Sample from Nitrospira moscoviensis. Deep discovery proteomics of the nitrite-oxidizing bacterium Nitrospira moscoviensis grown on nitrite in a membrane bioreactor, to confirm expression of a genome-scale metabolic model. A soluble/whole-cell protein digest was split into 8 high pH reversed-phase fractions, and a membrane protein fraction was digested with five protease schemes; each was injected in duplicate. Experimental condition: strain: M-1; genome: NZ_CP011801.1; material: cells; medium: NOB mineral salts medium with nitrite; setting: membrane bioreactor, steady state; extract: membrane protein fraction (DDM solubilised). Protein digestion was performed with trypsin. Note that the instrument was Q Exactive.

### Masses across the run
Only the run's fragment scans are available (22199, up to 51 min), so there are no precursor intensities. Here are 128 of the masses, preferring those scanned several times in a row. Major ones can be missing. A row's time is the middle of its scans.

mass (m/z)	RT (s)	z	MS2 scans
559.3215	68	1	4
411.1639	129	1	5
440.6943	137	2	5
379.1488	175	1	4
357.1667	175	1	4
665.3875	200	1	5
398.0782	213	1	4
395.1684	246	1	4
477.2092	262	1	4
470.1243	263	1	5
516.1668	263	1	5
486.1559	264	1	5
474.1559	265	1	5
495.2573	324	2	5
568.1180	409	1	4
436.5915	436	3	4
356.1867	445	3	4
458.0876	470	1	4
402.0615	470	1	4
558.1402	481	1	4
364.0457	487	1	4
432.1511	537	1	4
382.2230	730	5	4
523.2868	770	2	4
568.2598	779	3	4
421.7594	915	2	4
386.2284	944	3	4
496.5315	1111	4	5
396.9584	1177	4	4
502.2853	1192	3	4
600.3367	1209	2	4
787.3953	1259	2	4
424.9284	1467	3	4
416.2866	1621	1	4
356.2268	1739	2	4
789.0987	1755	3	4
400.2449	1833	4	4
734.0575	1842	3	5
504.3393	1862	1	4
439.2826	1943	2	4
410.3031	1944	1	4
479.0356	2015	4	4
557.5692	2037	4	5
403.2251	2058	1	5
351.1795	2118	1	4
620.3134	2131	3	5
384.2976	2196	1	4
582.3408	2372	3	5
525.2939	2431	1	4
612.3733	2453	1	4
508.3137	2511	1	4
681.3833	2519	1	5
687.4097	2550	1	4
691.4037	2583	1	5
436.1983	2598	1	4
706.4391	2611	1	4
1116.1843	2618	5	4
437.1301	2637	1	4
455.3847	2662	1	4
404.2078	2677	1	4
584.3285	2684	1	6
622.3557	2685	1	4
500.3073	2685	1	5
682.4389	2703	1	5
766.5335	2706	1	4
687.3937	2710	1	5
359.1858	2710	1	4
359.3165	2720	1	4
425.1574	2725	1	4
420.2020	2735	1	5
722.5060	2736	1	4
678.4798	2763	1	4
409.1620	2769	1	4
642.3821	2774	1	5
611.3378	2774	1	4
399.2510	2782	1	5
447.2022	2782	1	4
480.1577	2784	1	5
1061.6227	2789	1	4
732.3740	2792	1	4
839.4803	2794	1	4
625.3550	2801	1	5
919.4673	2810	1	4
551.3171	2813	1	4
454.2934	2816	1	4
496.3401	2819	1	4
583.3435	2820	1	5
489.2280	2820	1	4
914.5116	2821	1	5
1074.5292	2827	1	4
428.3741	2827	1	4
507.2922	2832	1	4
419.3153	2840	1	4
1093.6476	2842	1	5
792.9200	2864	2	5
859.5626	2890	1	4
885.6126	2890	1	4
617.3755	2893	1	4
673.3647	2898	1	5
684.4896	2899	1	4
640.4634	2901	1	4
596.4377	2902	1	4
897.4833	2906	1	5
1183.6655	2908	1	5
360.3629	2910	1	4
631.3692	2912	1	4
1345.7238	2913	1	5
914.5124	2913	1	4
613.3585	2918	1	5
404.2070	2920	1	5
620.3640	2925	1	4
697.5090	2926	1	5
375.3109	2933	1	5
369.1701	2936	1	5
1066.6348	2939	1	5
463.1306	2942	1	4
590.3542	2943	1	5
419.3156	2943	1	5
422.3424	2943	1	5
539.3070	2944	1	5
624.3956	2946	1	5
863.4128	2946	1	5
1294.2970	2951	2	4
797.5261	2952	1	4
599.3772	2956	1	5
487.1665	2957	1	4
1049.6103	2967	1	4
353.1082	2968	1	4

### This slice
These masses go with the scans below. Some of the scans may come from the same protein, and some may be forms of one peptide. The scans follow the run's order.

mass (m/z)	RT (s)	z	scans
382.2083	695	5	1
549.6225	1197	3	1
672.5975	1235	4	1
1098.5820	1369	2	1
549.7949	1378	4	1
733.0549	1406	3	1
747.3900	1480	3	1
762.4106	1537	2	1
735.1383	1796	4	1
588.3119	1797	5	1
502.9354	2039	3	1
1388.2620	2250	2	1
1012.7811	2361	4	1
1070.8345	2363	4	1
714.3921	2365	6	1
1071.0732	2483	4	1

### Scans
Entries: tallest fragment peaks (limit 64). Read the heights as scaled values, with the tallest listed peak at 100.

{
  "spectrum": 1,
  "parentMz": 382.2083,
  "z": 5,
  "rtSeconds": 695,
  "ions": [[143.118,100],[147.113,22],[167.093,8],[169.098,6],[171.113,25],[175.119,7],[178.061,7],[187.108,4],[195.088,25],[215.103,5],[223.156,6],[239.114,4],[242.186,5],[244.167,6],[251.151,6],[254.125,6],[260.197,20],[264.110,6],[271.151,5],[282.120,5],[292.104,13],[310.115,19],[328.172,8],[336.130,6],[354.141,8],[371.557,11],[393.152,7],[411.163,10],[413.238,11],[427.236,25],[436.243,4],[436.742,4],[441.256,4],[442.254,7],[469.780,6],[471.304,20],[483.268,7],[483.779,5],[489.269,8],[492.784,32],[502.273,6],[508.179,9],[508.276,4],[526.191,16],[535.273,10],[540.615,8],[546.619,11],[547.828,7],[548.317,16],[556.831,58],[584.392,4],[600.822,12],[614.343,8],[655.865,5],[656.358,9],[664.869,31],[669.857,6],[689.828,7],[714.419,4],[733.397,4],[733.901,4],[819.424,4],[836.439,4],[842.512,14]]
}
Candidate peptides:
#1 VAVDGHTDNRPIRSELK	99%
Protein: Putative Outer membrane protein, OmpA/MotB family (NITMOv2_0198, A0A0K2G6R5)
Peak assignments: 143.12 a2 | 147.11 y1 | 167.09 GH-CO internal | 171.11 b2 | 187.11 VD-CO internal | 195.09 GH internal | 215.10 VD internal | 239.11 HT internal | 242.19 a3 | 260.20 y2 | 271.15 NR internal | 310.12 DGH internal | 336.13 HTD-H2O internal | 354.14 HTD internal | 371.56 y9(3+) | 411.16 DGHT internal | 489.27 y12(3+) | 508.28 y13(3+) | 546.62 y14(3+) | 547.83 y9-H2O(2+) | 548.32 y9-NH3(2+) | 556.83 y9(2+) | 614.34 y10(2+) | 655.87 y11-H2O(2+) | 656.36 y11-NH3(2+) | 664.87 y11(2+) | 733.40 y12(2+) | 733.90 y12(2+) M+1 | 819.42 y14(2+) | 842.51 y7

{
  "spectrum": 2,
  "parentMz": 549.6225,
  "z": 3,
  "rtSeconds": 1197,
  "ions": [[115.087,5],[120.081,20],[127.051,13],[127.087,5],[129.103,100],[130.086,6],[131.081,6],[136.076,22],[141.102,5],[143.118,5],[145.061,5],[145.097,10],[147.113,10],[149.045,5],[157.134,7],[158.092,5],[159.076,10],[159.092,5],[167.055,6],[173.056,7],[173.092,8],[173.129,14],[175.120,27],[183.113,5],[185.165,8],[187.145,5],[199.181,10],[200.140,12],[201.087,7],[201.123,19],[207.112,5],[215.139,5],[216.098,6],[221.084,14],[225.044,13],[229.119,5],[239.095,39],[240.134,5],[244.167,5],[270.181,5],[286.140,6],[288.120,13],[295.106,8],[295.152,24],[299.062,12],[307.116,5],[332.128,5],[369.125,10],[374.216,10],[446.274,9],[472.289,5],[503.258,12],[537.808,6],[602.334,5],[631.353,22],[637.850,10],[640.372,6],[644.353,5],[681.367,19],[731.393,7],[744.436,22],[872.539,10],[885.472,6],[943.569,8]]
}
Candidate peptides:
#1 GDLSAEMAKLKEAQR	99%
Protein: Putative Outer membrane protein, OmpA/MotB family (NITMOv2_0198, A0A0K2G6R5)
Peak assignments: 145.06 a2 | 158.09 y1-NH3 | 173.06 b2 | 175.12 y1 | 286.14 b3 | 288.12 SAE internal | 332.13 AEM internal | 374.22 y3 | 472.29 y8(2+) | 503.26 y4 | 537.81 y9(2+) | 602.33 y10(2+) | 631.35 y5 | 637.85 y11(2+) | 681.37 y12(2+) | 744.44 y6 | 872.54 y7 | 943.57 y8

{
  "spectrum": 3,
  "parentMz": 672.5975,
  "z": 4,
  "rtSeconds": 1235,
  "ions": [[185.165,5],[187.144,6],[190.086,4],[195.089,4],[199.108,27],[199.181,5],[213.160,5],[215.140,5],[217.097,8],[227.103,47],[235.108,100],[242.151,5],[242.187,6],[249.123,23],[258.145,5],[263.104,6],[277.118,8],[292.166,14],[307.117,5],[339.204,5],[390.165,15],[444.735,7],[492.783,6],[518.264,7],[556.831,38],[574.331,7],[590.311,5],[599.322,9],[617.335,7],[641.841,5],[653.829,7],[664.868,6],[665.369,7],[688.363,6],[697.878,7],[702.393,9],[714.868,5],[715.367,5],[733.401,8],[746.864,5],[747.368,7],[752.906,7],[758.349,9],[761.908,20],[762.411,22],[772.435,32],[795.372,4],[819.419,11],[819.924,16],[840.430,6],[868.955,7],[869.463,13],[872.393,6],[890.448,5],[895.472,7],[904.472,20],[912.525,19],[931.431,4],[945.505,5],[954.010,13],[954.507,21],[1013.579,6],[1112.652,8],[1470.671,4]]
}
Candidate peptides:
#1 DFPEYKVAVDGHTDNRPIRSELK at M+1	90%
Protein: Putative Outer membrane protein, OmpA/MotB family (NITMOv2_0198, A0A0K2G6R5)
Peak assignments: 235.11 a2 | 242.19 y2-H2O | 263.10 b2 | 390.17 PEY internal | 518.26 PEYK internal | 556.83 y9(2+) | 664.87 y11(2+) | 665.37 y11(2+) M+1 | 688.36 PEYKVA internal | 733.40 y12(2+) | 752.91 y13-H2O(2+) | 761.91 y13(2+) | 762.41 y13(2+) M+1 | 819.42 y14(2+) | 819.92 y14(2+) M+1 | 868.96 y15(2+) | 869.46 y15(2+) M+1 | 895.47 y16-H2O(2+) | 904.47 y16(2+) | 945.51 y17-NH3(2+) | 954.01 y17(2+) | 954.51 y17(2+) M+1 | 1112.65 y9

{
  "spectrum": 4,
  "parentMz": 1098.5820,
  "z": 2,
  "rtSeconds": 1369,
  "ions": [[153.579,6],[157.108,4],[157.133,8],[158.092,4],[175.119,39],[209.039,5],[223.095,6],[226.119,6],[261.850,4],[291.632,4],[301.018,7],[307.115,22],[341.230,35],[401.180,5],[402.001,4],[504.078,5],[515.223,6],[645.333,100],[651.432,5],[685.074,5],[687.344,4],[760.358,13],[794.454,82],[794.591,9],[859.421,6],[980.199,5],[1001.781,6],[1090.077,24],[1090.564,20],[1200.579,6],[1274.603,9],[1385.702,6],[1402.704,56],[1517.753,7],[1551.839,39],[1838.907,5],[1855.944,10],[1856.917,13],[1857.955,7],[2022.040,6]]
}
Candidate peptides:
#1 ALRPQIDKGNIMVDLNNER	90%
Protein: Putative Outer membrane protein, OmpA/MotB family (NITMOv2_0198, A0A0K2G6R5)
Peak assignments: 157.11 y1-H2O | 157.13 a2 | 158.09 y1-NH3 | 175.12 y1 | 226.12 PQ internal | 341.23 b3 | 401.18 y3-NH3 | 515.22 y4-NH3 | 645.33 y5 | 760.36 y6 | 794.45 b7 | 859.42 y7 | 1090.08 precursor-NH3(2+) | 1200.58 y10-NH3 | 1274.60 y11 | 1385.70 y12-NH3 | 1402.70 y12 | 1517.75 y13 | 1551.84 b14 | 1838.91 y16-NH3 | 1855.94 y16 | 2022.04 b18

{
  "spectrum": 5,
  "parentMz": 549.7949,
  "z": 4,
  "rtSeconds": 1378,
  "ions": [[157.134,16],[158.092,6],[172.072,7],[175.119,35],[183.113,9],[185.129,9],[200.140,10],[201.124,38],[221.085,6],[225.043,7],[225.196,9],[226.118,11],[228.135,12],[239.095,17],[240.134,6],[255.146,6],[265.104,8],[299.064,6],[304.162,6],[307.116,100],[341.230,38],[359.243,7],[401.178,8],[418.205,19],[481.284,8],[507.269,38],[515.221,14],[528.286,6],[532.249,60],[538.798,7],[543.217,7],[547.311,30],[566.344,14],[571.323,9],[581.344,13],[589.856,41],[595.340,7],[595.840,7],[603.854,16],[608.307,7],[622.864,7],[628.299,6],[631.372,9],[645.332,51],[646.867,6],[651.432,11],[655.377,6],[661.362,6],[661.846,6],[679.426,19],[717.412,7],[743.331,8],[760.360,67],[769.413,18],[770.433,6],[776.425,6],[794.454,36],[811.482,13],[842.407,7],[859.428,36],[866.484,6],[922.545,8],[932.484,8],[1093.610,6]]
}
Same neutral mass as scan 4, in a different charge state and at about the same time. Shared peaks include scan 4's b3, b7, y1, y5, y6 and y7.
Candidate peptides:
#1 ALRPQIDKGNIMVDLNNER	99%
Protein: Putative Outer membrane protein, OmpA/MotB family (NITMOv2_0198, A0A0K2G6R5)
Peak assignments: 157.13 a2 | 158.09 y1-NH3 | 172.07 GN internal | 175.12 y1 | 185.13 b2 | 200.14 NI-CO internal | 226.12 PQ internal | 228.14 NI internal | 304.16 y2 | 341.23 b3 | 401.18 y3-NH3 | 418.21 y3 | 481.28 b9-H2O(2+) | 515.22 y4-NH3 | 532.25 y4 | 538.80 b10-NH3(2+) | 547.31 b10(2+) | 566.34 b5 | 595.34 b11-NH3(2+) | 595.84 b11-NH3(2+) M+1 | 603.85 b11(2+) | 645.33 y5 | 651.43 a6 | 679.43 b6 | 743.33 y6-NH3 | 760.36 y6 | 776.43 b14(2+) | 794.45 b7 | 842.41 y7-NH3 | 859.43 y7 | 922.55 b8 | 1093.61 b10

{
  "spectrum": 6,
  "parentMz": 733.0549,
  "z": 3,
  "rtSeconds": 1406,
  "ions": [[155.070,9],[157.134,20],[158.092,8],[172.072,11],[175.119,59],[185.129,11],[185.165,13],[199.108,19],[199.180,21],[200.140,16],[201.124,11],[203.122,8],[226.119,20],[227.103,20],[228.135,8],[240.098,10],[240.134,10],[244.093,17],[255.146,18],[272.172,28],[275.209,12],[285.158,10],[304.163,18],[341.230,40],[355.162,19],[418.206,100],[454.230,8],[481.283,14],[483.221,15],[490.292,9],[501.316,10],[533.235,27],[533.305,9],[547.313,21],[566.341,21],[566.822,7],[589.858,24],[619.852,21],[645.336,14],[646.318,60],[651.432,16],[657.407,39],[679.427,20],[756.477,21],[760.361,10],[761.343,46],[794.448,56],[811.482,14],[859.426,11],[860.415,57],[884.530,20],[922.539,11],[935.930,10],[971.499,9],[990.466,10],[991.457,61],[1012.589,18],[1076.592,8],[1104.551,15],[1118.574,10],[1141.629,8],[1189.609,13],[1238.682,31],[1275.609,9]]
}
Against scan 5, this peptide measures about 0.99 Da heavier. Recurring here: that scan's b5, b6, b7, b8, b10(2+), y1, y2 and y3. Shifted by that mass: that scan's y4 to 533.24, y5 to 646.32, y6 to 761.34, y7 to 860.42.
Candidate peptides:
#1 ALRPQIDKGNIMVDLN[+0.9840]NER	90%
#2 ALRPQIDKGNIMVDLNN[+0.9840]ER	5%
The site of the modification is ambiguous.
Protein: Putative Outer membrane protein, OmpA/MotB family (NITMOv2_0198, A0A0K2G6R5)
Peak assignments for the leading candidate: 157.13 a2 | 158.09 y1-NH3 | 172.07 GN internal | 175.12 y1 | 185.13 b2 | 200.14 NI-CO internal | 226.12 PQ internal | 228.14 NI internal | 244.09 NE internal | 285.16 GNI internal | 304.16 y2 | 341.23 b3 | 418.21 y3 | 454.23 PQID internal | 481.28 b9-H2O(2+) | 490.29 b9(2+) | 533.24 y4 | 547.31 b10(2+) | 566.34 b5 | 646.32 y5 | 651.43 a6 | 679.43 b6 | 761.34 y6 | 794.45 b7 | 860.42 y7 | 922.54 b8 | 991.46 y8 | 1076.59 b10-NH3 | 1104.55 y9 | 1275.61 y11

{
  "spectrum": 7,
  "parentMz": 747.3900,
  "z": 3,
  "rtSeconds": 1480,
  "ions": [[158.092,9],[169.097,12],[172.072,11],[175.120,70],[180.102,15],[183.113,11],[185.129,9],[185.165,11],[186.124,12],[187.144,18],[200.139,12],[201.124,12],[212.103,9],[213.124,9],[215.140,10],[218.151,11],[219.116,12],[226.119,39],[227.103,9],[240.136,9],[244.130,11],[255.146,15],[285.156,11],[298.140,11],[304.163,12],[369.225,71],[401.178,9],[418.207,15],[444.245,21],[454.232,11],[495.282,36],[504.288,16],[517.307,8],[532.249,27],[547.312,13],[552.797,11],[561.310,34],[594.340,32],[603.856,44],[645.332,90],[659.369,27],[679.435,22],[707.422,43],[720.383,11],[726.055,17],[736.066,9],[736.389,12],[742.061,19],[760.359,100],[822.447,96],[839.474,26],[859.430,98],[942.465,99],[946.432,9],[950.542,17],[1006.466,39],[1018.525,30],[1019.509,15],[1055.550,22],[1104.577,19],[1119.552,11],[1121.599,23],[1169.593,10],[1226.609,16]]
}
Against scan 5, this peptide measures about 44.00 Da heavier. The peaks in common include that scan's y1, y2, y3, y4, y5, y6 and y7.
Candidate peptides:
#1 [+27.9949]-ALRPQIDKGNIM[+15.9949]VDLNNER	90%
Protein: Putative Outer membrane protein, OmpA/MotB family (NITMOv2_0198, A0A0K2G6R5)
Peak assignments: 158.09 y1-NH3 | 172.07 GN internal | 175.12 y1 | 185.13 a2 | 186.12 KG internal | 213.12 b2 | 226.12 PQ internal | 244.13 DK internal | 285.16 GNI internal | 304.16 y2 | 369.23 b3 | 401.18 y3-NH3 | 418.21 y3 | 454.23 PQID internal | 495.28 b9-H2O(2+) | 504.29 b9(2+) | 532.25 y4 | 552.80 b10-NH3(2+) | 561.31 b10(2+) | 594.34 b5 | 645.33 y5 | 707.42 b6 | 726.06 precursor-CH4SO(3+) | 760.36 y6 | 822.45 b7 | 859.43 y7 | 942.47 y8-CH4SO | 950.54 b8 | 1006.47 y8 | 1055.55 y9-CH4SO | 1104.58 b10-NH3 | 1119.55 y9 | 1121.60 b10 | 1169.59 y10-CH4SO | 1226.61 y11-CH4SO

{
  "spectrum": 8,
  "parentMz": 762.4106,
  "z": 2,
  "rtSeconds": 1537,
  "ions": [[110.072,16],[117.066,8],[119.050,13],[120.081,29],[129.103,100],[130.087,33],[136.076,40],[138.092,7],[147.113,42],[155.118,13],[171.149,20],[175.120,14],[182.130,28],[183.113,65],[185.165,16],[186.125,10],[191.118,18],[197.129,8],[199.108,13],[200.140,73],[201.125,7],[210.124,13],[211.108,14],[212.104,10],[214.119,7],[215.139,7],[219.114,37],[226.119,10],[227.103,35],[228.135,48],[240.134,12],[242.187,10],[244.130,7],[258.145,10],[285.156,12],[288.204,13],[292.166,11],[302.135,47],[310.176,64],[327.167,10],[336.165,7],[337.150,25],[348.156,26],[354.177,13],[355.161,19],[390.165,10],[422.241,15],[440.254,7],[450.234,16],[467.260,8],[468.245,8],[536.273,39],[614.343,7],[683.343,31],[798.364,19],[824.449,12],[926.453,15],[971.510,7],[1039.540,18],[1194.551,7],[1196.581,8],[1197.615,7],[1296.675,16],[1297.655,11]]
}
Candidate peptides:
#1 QVGSILKDFPEYK	99%
Protein: Putative Outer membrane protein, OmpA/MotB family (NITMOv2_0198, A0A0K2G6R5)
Peak assignments: 120.08 immonium F | 129.10 y1-H2O | 130.09 y1-NH3 | 136.08 immonium Y | 147.11 y1 | 183.11 SI-H2O internal | 199.11 PE-CO internal | 200.14 a2 | 201.13 SI internal | 210.12 b2-H2O | 211.11 b2-NH3 | 227.10 PE internal | 228.14 b2 | 240.13 GSI-H2O internal | 242.19 LK internal | 244.13 KD internal | 258.15 GSI internal | 285.16 b3 | 292.17 y2-H2O | 310.18 y2 | 354.18 b4-H2O | 355.16 b4-NH3 | 390.17 PEY internal | 467.26 b5-H2O | 468.25 b5-NH3 | 536.27 y4 | 683.34 y5 | 798.36 y6 | 824.45 b8-NH3 | 926.45 y7 | 971.51 b9-NH3 | 1039.54 y8 | 1197.62 b11-NH3 | 1296.68 y11

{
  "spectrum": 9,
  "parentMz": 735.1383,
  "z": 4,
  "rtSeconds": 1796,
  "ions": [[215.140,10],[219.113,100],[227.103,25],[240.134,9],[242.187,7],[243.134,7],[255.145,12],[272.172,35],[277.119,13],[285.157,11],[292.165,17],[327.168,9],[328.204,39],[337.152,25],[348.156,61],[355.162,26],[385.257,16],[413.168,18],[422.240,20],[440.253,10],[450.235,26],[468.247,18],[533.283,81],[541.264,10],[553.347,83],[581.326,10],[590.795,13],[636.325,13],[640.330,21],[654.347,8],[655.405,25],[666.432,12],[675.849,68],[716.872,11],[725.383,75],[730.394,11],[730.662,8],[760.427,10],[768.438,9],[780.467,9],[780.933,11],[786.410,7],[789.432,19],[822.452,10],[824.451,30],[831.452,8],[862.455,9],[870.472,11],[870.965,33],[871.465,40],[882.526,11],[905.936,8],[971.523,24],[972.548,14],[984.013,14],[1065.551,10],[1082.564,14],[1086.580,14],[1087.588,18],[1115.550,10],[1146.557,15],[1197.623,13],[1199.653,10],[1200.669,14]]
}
Candidate peptides:
#1 [-17.0265]-QVGSILKDFPEYKVAVDGHTDNRPIR	99%
Protein: Putative Outer membrane protein, OmpA/MotB family (NITMOv2_0198, A0A0K2G6R5)
Peak assignments: 227.10 PE internal | 240.13 a3 | 242.19 LK internal | 292.17 YK internal | 327.17 a4 | 328.20 y5(2+) | 337.15 b4-H2O | 355.16 b4 | 385.26 y3 | 440.25 a5 | 450.24 b5-H2O | 468.25 b5 | 533.28 y9(2+) | 581.33 b6 | 590.80 y10(2+) | 640.33 y11(2+) | 655.41 y5 | 675.85 y12(2+) | 716.87 y13-NH3(2+) | 725.38 y13(2+) | 786.41 y20(3+) | 789.43 y14(2+) | 824.45 b8 | 862.46 y15-NH3(2+) | 870.47 b16-H2O(2+) | 870.97 y15(2+) | 871.47 y15(2+) M+1 | 971.52 b9 | 984.01 y17(2+) | 1065.55 y9 | 1197.62 b11

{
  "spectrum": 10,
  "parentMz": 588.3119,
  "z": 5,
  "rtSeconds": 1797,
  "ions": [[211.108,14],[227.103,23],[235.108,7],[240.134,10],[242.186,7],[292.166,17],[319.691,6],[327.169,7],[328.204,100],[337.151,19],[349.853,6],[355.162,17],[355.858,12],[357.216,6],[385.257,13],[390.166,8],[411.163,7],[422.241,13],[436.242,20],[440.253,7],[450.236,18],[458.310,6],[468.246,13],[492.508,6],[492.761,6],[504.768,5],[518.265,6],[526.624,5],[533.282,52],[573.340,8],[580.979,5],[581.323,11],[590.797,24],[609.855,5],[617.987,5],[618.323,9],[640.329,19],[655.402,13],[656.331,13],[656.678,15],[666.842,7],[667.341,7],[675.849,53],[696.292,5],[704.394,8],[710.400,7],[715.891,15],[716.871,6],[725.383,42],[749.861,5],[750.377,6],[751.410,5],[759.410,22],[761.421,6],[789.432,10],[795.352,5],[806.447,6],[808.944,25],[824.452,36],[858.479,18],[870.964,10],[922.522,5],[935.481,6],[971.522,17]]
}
Same neutral mass as scan 9, at another charge and at about the same time. The peaks in common include that scan's y5(2+), y9(2+), y10(2+), y11(2+), y12(2+), y13(2+), y14(2+) and y15(2+).
Candidate peptides:
#1 [-17.0265]-QVGSILKDFPEYKVAVDGHTDNRPIR	99%
Protein: Putative Outer membrane protein, OmpA/MotB family (NITMOv2_0198, A0A0K2G6R5)
Peak assignments: 211.11 b2 | 227.10 PE internal | 240.13 a3 | 242.19 LK internal | 292.17 YK internal | 319.69 y5-NH3(2+) | 327.17 a4 | 328.20 y5(2+) | 337.15 b4-H2O | 355.16 b4 | 355.86 y9(3+) | 357.22 LKD internal | 385.26 y3 | 390.17 PEY internal | 411.16 DGHT internal | 436.24 y7(2+) | 440.25 a5 | 450.24 b5-H2O | 468.25 b5 | 504.77 y8(2+) | 518.27 PEYK internal | 526.62 y14(3+) | 533.28 y9(2+) | 580.98 y15(3+) | 590.80 y10(2+) | 640.33 y11(2+) | 655.40 y5 | 666.84 y12-H2O(2+) | 667.34 y12-NH3(2+) | 675.85 y12(2+) | 716.87 y13-NH3(2+) | 725.38 y13(2+) | 789.43 y14(2+) | 806.45 b8-H2O | 824.45 b8 | 870.96 y15(2+) | 935.48 y16(2+) | 971.52 b9

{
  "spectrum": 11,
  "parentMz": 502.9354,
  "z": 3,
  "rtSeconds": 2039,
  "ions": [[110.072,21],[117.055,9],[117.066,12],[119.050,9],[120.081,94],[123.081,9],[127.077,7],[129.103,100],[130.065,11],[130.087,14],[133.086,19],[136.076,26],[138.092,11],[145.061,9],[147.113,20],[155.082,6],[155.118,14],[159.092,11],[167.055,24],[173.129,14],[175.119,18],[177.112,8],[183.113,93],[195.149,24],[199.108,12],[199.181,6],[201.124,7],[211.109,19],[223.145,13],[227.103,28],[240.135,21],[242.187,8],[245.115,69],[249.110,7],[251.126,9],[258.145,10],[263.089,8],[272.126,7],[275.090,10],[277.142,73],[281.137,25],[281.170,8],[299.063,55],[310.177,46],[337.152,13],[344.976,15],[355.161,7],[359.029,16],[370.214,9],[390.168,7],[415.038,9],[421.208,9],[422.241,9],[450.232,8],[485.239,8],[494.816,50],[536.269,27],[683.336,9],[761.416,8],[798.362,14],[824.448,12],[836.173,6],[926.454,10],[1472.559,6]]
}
Relative to scan 8, the neutral mass is about 17.02 Da lighter. The peaks in common include that scan's y1, y2, y4, y5, y6 and y7. Moved by the same mass: scan 8's b2 to 211.11.
Candidate peptides:
#1 [-17.0265]-QVGSILKDFPEYK	99%
Protein: Putative Outer membrane protein, OmpA/MotB family (NITMOv2_0198, A0A0K2G6R5)
Peak assignments: 120.08 immonium F | 129.10 y1-H2O | 130.09 y1-NH3 | 136.08 immonium Y | 147.11 y1 | 183.11 a2 | 211.11 b2 | 240.14 a3 | 258.15 GSI internal | 310.18 y2 | 337.15 b4-H2O | 355.16 b4 | 421.21 y3-H2O | 450.23 b5-H2O | 536.27 y4 | 683.34 y5 | 798.36 y6 | 824.45 b8 | 926.45 y7

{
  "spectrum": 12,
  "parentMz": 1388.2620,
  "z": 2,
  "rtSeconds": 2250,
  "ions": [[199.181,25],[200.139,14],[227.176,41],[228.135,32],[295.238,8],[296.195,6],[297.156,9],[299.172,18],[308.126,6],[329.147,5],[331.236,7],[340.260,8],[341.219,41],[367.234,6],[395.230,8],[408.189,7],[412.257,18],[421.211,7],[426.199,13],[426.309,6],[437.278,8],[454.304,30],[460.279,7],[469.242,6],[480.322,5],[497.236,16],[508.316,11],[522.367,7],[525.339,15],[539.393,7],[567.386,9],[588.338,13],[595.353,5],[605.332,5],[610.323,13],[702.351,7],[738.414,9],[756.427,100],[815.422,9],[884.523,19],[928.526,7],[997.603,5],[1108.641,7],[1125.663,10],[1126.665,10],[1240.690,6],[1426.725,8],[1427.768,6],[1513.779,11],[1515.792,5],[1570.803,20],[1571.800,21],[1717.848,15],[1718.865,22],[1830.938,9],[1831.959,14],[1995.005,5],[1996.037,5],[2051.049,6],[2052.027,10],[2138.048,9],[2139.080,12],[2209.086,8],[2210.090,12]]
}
Candidate peptides:
#1 LLINLASGYLFGSGEDQLKPAGAEALK	90%
Protein: Putative Outer membrane protein, OmpA/MotB family (NITMOv2_0198, A0A0K2G6R5)
Peak assignments: 199.18 a2 | 200.14 IN-CO internal | 227.18 b2 | 228.14 IN internal | 297.16 PAGA internal | 299.17 NLA internal | 308.13 SGY internal | 329.15 AGAE internal | 331.24 y3 | 340.26 b3 | 341.22 LIN internal | 412.26 INLA internal | 421.21 SGYL internal | 426.20 PAGAE internal | 426.31 a4 | 437.28 b4-NH3 | 454.30 b4 | 460.28 y4 | 497.24 PAGAEA internal | 539.39 a5 | 567.39 b5 | 588.34 y6 | 738.41 y8-H2O | 756.43 y8 | 884.52 y9 | 928.53 b9-NH3 | 997.60 y10 | 1108.64 y11-NH3 | 1125.66 y11 | 1126.67 y11 M+1 | 1240.69 y12 | 1513.78 y15 | 1570.80 y16 | 1571.80 y16 M+1 | 1717.85 y17 | 1718.87 y17 M+1 | 1830.94 y18 | 2051.05 y20 | 2138.05 y21 | 2209.09 y22 | 2210.09 y22 M+1

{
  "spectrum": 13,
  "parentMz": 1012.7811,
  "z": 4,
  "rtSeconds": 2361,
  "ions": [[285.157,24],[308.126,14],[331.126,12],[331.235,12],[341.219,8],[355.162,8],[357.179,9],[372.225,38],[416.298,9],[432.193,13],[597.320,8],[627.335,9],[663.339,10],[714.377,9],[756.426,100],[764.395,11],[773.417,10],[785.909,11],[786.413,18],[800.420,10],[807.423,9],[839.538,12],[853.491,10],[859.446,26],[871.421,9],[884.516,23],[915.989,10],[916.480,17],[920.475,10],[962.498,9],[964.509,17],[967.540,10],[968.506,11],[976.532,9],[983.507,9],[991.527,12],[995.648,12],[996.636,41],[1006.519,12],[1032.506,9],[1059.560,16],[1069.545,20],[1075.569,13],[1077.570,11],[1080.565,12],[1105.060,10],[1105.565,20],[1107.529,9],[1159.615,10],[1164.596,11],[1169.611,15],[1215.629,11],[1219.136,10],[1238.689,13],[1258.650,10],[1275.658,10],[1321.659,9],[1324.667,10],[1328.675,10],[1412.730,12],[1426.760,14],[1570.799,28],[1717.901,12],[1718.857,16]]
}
Candidate peptides:
#1 GNIM[+15.9949]VDLNNERLLIN[+0.9840]LASGYLFGSGEDQLKPAGAEALK	40%
#2 GNIM[+15.9949]VDLNNERLLINLASGYLFGSGEDQLKPAGAEALK at M+1	30%
#3 GNIM[+15.9949]VDLN[+0.9840]NERLLINLASGYLFGSGEDQLKPAGAEALK	5%
#4 GNIM[+15.9949]VDLNN[+0.9840]ERLLINLASGYLFGSGEDQLKPAGAEALK	5%
#5 other	20%
Protein: Putative Outer membrane protein, OmpA/MotB family (NITMOv2_0198, A0A0K2G6R5)
Peak assignments for the leading candidate: 285.16 b3 | 308.13 SGY internal | 331.13 GSGE internal | 331.24 y3 | 357.18 DQL internal | 432.19 b4 | 756.43 y8 | 785.91 y16(2+) | 786.41 y16(2+) M+1 | 859.45 y17(2+) | 884.52 y9 | 915.99 y18(2+) | 920.48 b16(2+) | 1069.55 y21(2+) | 1105.06 y22(2+) | 1105.57 y22(2+) M+1 | 1219.14 y24(2+) | 1275.66 y25(2+) | 1426.76 y14 | 1570.80 y16 | 1717.90 y17

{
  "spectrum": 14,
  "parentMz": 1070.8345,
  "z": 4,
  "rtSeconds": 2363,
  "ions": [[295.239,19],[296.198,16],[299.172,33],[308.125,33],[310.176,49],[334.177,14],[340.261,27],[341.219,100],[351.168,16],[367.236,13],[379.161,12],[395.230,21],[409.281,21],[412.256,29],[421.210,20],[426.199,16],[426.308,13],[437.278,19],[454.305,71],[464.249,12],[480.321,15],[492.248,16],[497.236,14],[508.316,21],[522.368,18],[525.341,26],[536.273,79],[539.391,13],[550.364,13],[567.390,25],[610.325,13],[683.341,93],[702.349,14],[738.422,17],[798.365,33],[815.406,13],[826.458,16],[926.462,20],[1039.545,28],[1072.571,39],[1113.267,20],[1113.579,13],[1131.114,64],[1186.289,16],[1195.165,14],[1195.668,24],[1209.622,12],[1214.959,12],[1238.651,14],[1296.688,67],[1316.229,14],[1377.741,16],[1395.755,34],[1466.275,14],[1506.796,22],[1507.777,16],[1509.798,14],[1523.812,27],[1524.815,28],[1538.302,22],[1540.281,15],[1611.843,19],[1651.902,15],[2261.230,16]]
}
Against scan 12, the neutral mass is about 1504.80 Da heavier. The peaks in common include scan 12's b3, b4 and b5. Shifted by that mass: scan 12's y8 to 2261.23 (y21 here).
Candidate peptides:
#1 LLINLASGYLFGSGEDQLKPAGAEALKQVGSILKDFPEYK	99%
Protein: Putative Outer membrane protein, OmpA/MotB family (NITMOv2_0198, A0A0K2G6R5)
Peak assignments: 299.17 NLA internal | 308.13 SGY internal | 310.18 y2 | 334.18 GYL internal | 340.26 b3 | 341.22 LIN internal | 379.16 ASGY internal | 412.26 INLA internal | 421.21 y3-H2O | 426.20 PAGAE internal | 426.31 a4 | 437.28 b4-NH3 | 454.31 b4 | 497.24 PAGAEA internal | 536.27 y4 | 539.39 a5 | 550.36 b5-NH3 | 567.39 b5 | 683.34 y5 | 798.37 y6 | 826.46 y14(2+) | 926.46 y7 | 1039.55 y8 | 1131.11 y21(2+) | 1195.17 y22(2+) | 1195.67 y22(2+) M+1 | 1214.96 y34(3+) | 1238.65 y35(3+) | 1296.69 y11 | 1377.74 y12-H2O | 1395.76 y12 | 1466.28 y27(2+) | 1506.80 y13-NH3 | 1509.80 y28(2+) | 1523.81 y13 | 1524.82 y13 M+1 | 1538.30 y29(2+) | 1611.84 y30(2+) | 1651.90 y14 | 2261.23 y21

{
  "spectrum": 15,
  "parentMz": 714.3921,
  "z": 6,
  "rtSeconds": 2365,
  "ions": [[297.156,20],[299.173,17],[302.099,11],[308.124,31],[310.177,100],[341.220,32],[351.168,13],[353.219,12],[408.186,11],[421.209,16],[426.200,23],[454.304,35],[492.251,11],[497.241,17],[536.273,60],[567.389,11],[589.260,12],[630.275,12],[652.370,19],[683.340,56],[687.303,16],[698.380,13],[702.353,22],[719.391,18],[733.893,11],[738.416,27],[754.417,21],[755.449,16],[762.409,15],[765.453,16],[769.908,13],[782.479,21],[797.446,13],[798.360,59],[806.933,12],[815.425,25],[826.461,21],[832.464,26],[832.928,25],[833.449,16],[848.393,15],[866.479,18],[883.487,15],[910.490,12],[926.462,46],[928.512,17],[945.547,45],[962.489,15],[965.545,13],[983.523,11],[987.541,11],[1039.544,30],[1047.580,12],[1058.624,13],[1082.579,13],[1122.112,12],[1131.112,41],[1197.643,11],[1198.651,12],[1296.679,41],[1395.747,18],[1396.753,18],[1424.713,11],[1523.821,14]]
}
Candidate peptides:
#1 LLINLASGYLFGSGEDQLKPAGAEALKQVGSILKDFPEYK at M+1	90%
Protein: Putative Outer membrane protein, OmpA/MotB family (NITMOv2_0198, A0A0K2G6R5)
Peak assignments: 297.16 PAGA internal | 299.17 NLA internal | 302.10 GED internal | 308.12 SGY internal | 310.18 y2 | 341.22 LIN internal | 421.21 y3-H2O | 426.20 PAGAE internal | 454.30 b4 | 536.27 y4 | 567.39 b5 | 683.34 y5 | 698.38 y12(2+) | 754.42 y21(3+) | 762.41 y13(2+) | 765.45 b8-NH3 | 782.48 b8 | 798.36 y6 | 826.46 y14(2+) | 926.46 y7 | 928.51 b9-NH3 | 945.55 b9 | 1039.54 y8 | 1058.62 b10 | 1082.58 y20(2+) | 1122.11 y21-H2O(2+) | 1131.11 y21(2+) | 1296.68 y11 | 1395.75 y12 | 1396.75 y12 M+1 | 1523.82 y13

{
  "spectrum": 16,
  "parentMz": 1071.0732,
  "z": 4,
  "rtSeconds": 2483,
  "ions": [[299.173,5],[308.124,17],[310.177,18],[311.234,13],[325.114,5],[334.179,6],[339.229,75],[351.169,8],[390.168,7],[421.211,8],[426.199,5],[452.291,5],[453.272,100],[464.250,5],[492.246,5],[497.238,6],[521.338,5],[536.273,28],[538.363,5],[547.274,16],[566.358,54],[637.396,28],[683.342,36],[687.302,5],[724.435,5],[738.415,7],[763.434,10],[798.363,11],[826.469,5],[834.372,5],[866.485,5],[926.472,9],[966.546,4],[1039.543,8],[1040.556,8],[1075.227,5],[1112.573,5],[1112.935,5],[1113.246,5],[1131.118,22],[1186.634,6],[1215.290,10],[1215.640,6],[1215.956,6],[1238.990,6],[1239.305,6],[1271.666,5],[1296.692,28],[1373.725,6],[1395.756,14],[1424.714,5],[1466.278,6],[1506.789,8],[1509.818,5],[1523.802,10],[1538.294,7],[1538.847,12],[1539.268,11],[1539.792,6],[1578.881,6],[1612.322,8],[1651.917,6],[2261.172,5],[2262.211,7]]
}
Compared with scan 14, the neutral mass is about 0.95 Da heavier. Recurring here: scan 14's y12, y13, y14, y14(2+), y21(2+), y27(2+), y28(2+) and y29(2+).
Candidate peptides:
#1 LLIN[+0.9840]LASGYLFGSGEDQLKPAGAEALKQVGSILKDFPEYK	75%
#2 LLINLASGYLFGSGEDQLKPAGAEALKQVGSILKDFPEYK at M+1	10%
#3 other	15%
Protein: Putative Outer membrane protein, OmpA/MotB family (NITMOv2_0198, A0A0K2G6R5)
Peak assignments for the leading candidate: 308.12 SGY internal | 310.18 y2 | 334.18 GYL internal | 390.17 PEY internal | 421.21 y3-H2O | 426.20 PAGAE internal | 497.24 PAGAEA internal | 536.27 y4 | 683.34 y5 | 798.36 y6 | 826.47 y14(2+) | 926.47 y7 | 1039.54 y8 | 1112.57 y31(3+) | 1131.12 y21(2+) | 1186.63 y22-NH3(2+) | 1296.69 y11 | 1395.76 y12 | 1466.28 y27(2+) | 1506.79 y13-NH3 | 1509.82 y28(2+) | 1523.80 y13 | 1538.29 y29(2+) | 1651.92 y14

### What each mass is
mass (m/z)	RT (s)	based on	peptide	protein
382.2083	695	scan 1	VAVDGHTDNRPIRSELK	Putative Outer membrane protein, OmpA/MotB family (A0A0K2G6R5)
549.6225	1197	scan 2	GDLSAEMAKLKEAQR	Putative Outer membrane protein, OmpA/MotB family (A0A0K2G6R5)
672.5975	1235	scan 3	DFPEYKVAVDGHTDNRPIRSELK at M+1	Putative Outer membrane protein, OmpA/MotB family (A0A0K2G6R5)
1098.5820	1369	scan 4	ALRPQIDKGNIMVDLNNER	Putative Outer membrane protein, OmpA/MotB family (A0A0K2G6R5)
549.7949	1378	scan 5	ALRPQIDKGNIMVDLNNER	Putative Outer membrane protein, OmpA/MotB family (A0A0K2G6R5)
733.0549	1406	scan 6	ALRPQIDKGNIMVDLN[+0.9840]NER (site uncertain)	Putative Outer membrane protein, OmpA/MotB family (A0A0K2G6R5)
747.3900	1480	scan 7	[+27.9949]-ALRPQIDKGNIM[+15.9949]VDLNNER	Putative Outer membrane protein, OmpA/MotB family (A0A0K2G6R5)
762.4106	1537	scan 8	QVGSILKDFPEYK	Putative Outer membrane protein, OmpA/MotB family (A0A0K2G6R5)
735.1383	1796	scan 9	[-17.0265]-QVGSILKDFPEYKVAVDGHTDNRPIR	Putative Outer membrane protein, OmpA/MotB family (A0A0K2G6R5)
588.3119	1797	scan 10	[-17.0265]-QVGSILKDFPEYKVAVDGHTDNRPIR	Putative Outer membrane protein, OmpA/MotB family (A0A0K2G6R5)
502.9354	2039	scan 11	[-17.0265]-QVGSILKDFPEYK	Putative Outer membrane protein, OmpA/MotB family (A0A0K2G6R5)
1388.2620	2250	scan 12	LLINLASGYLFGSGEDQLKPAGAEALK	Putative Outer membrane protein, OmpA/MotB family (A0A0K2G6R5)
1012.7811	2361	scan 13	GNIM[+15.9949]VDLNNERLLIN[+0.9840]LASGYLFGSGEDQLKPAGAEALK (modification uncertain)	Putative Outer membrane protein, OmpA/MotB family (A0A0K2G6R5)
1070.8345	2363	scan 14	LLINLASGYLFGSGEDQLKPAGAEALKQVGSILKDFPEYK	Putative Outer membrane protein, OmpA/MotB family (A0A0K2G6R5)
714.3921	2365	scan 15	LLINLASGYLFGSGEDQLKPAGAEALKQVGSILKDFPEYK at M+1	Putative Outer membrane protein, OmpA/MotB family (A0A0K2G6R5)
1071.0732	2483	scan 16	LLIN[+0.9840]LASGYLFGSGEDQLKPAGAEALKQVGSILKDFPEYK (modification uncertain)	Putative Outer membrane protein, OmpA/MotB family (A0A0K2G6R5)

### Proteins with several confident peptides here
- Scans 1, 2, 3, 4, 5, 6, 7, 8, 9, 10, 11, 12, 13, 14, 15 and 16: 9 peptides of Putative Outer membrane protein, OmpA/MotB family (NITMOv2_0198, A0A0K2G6R5). These scans cover residues 260-274 and 279-354 of its 415 residues.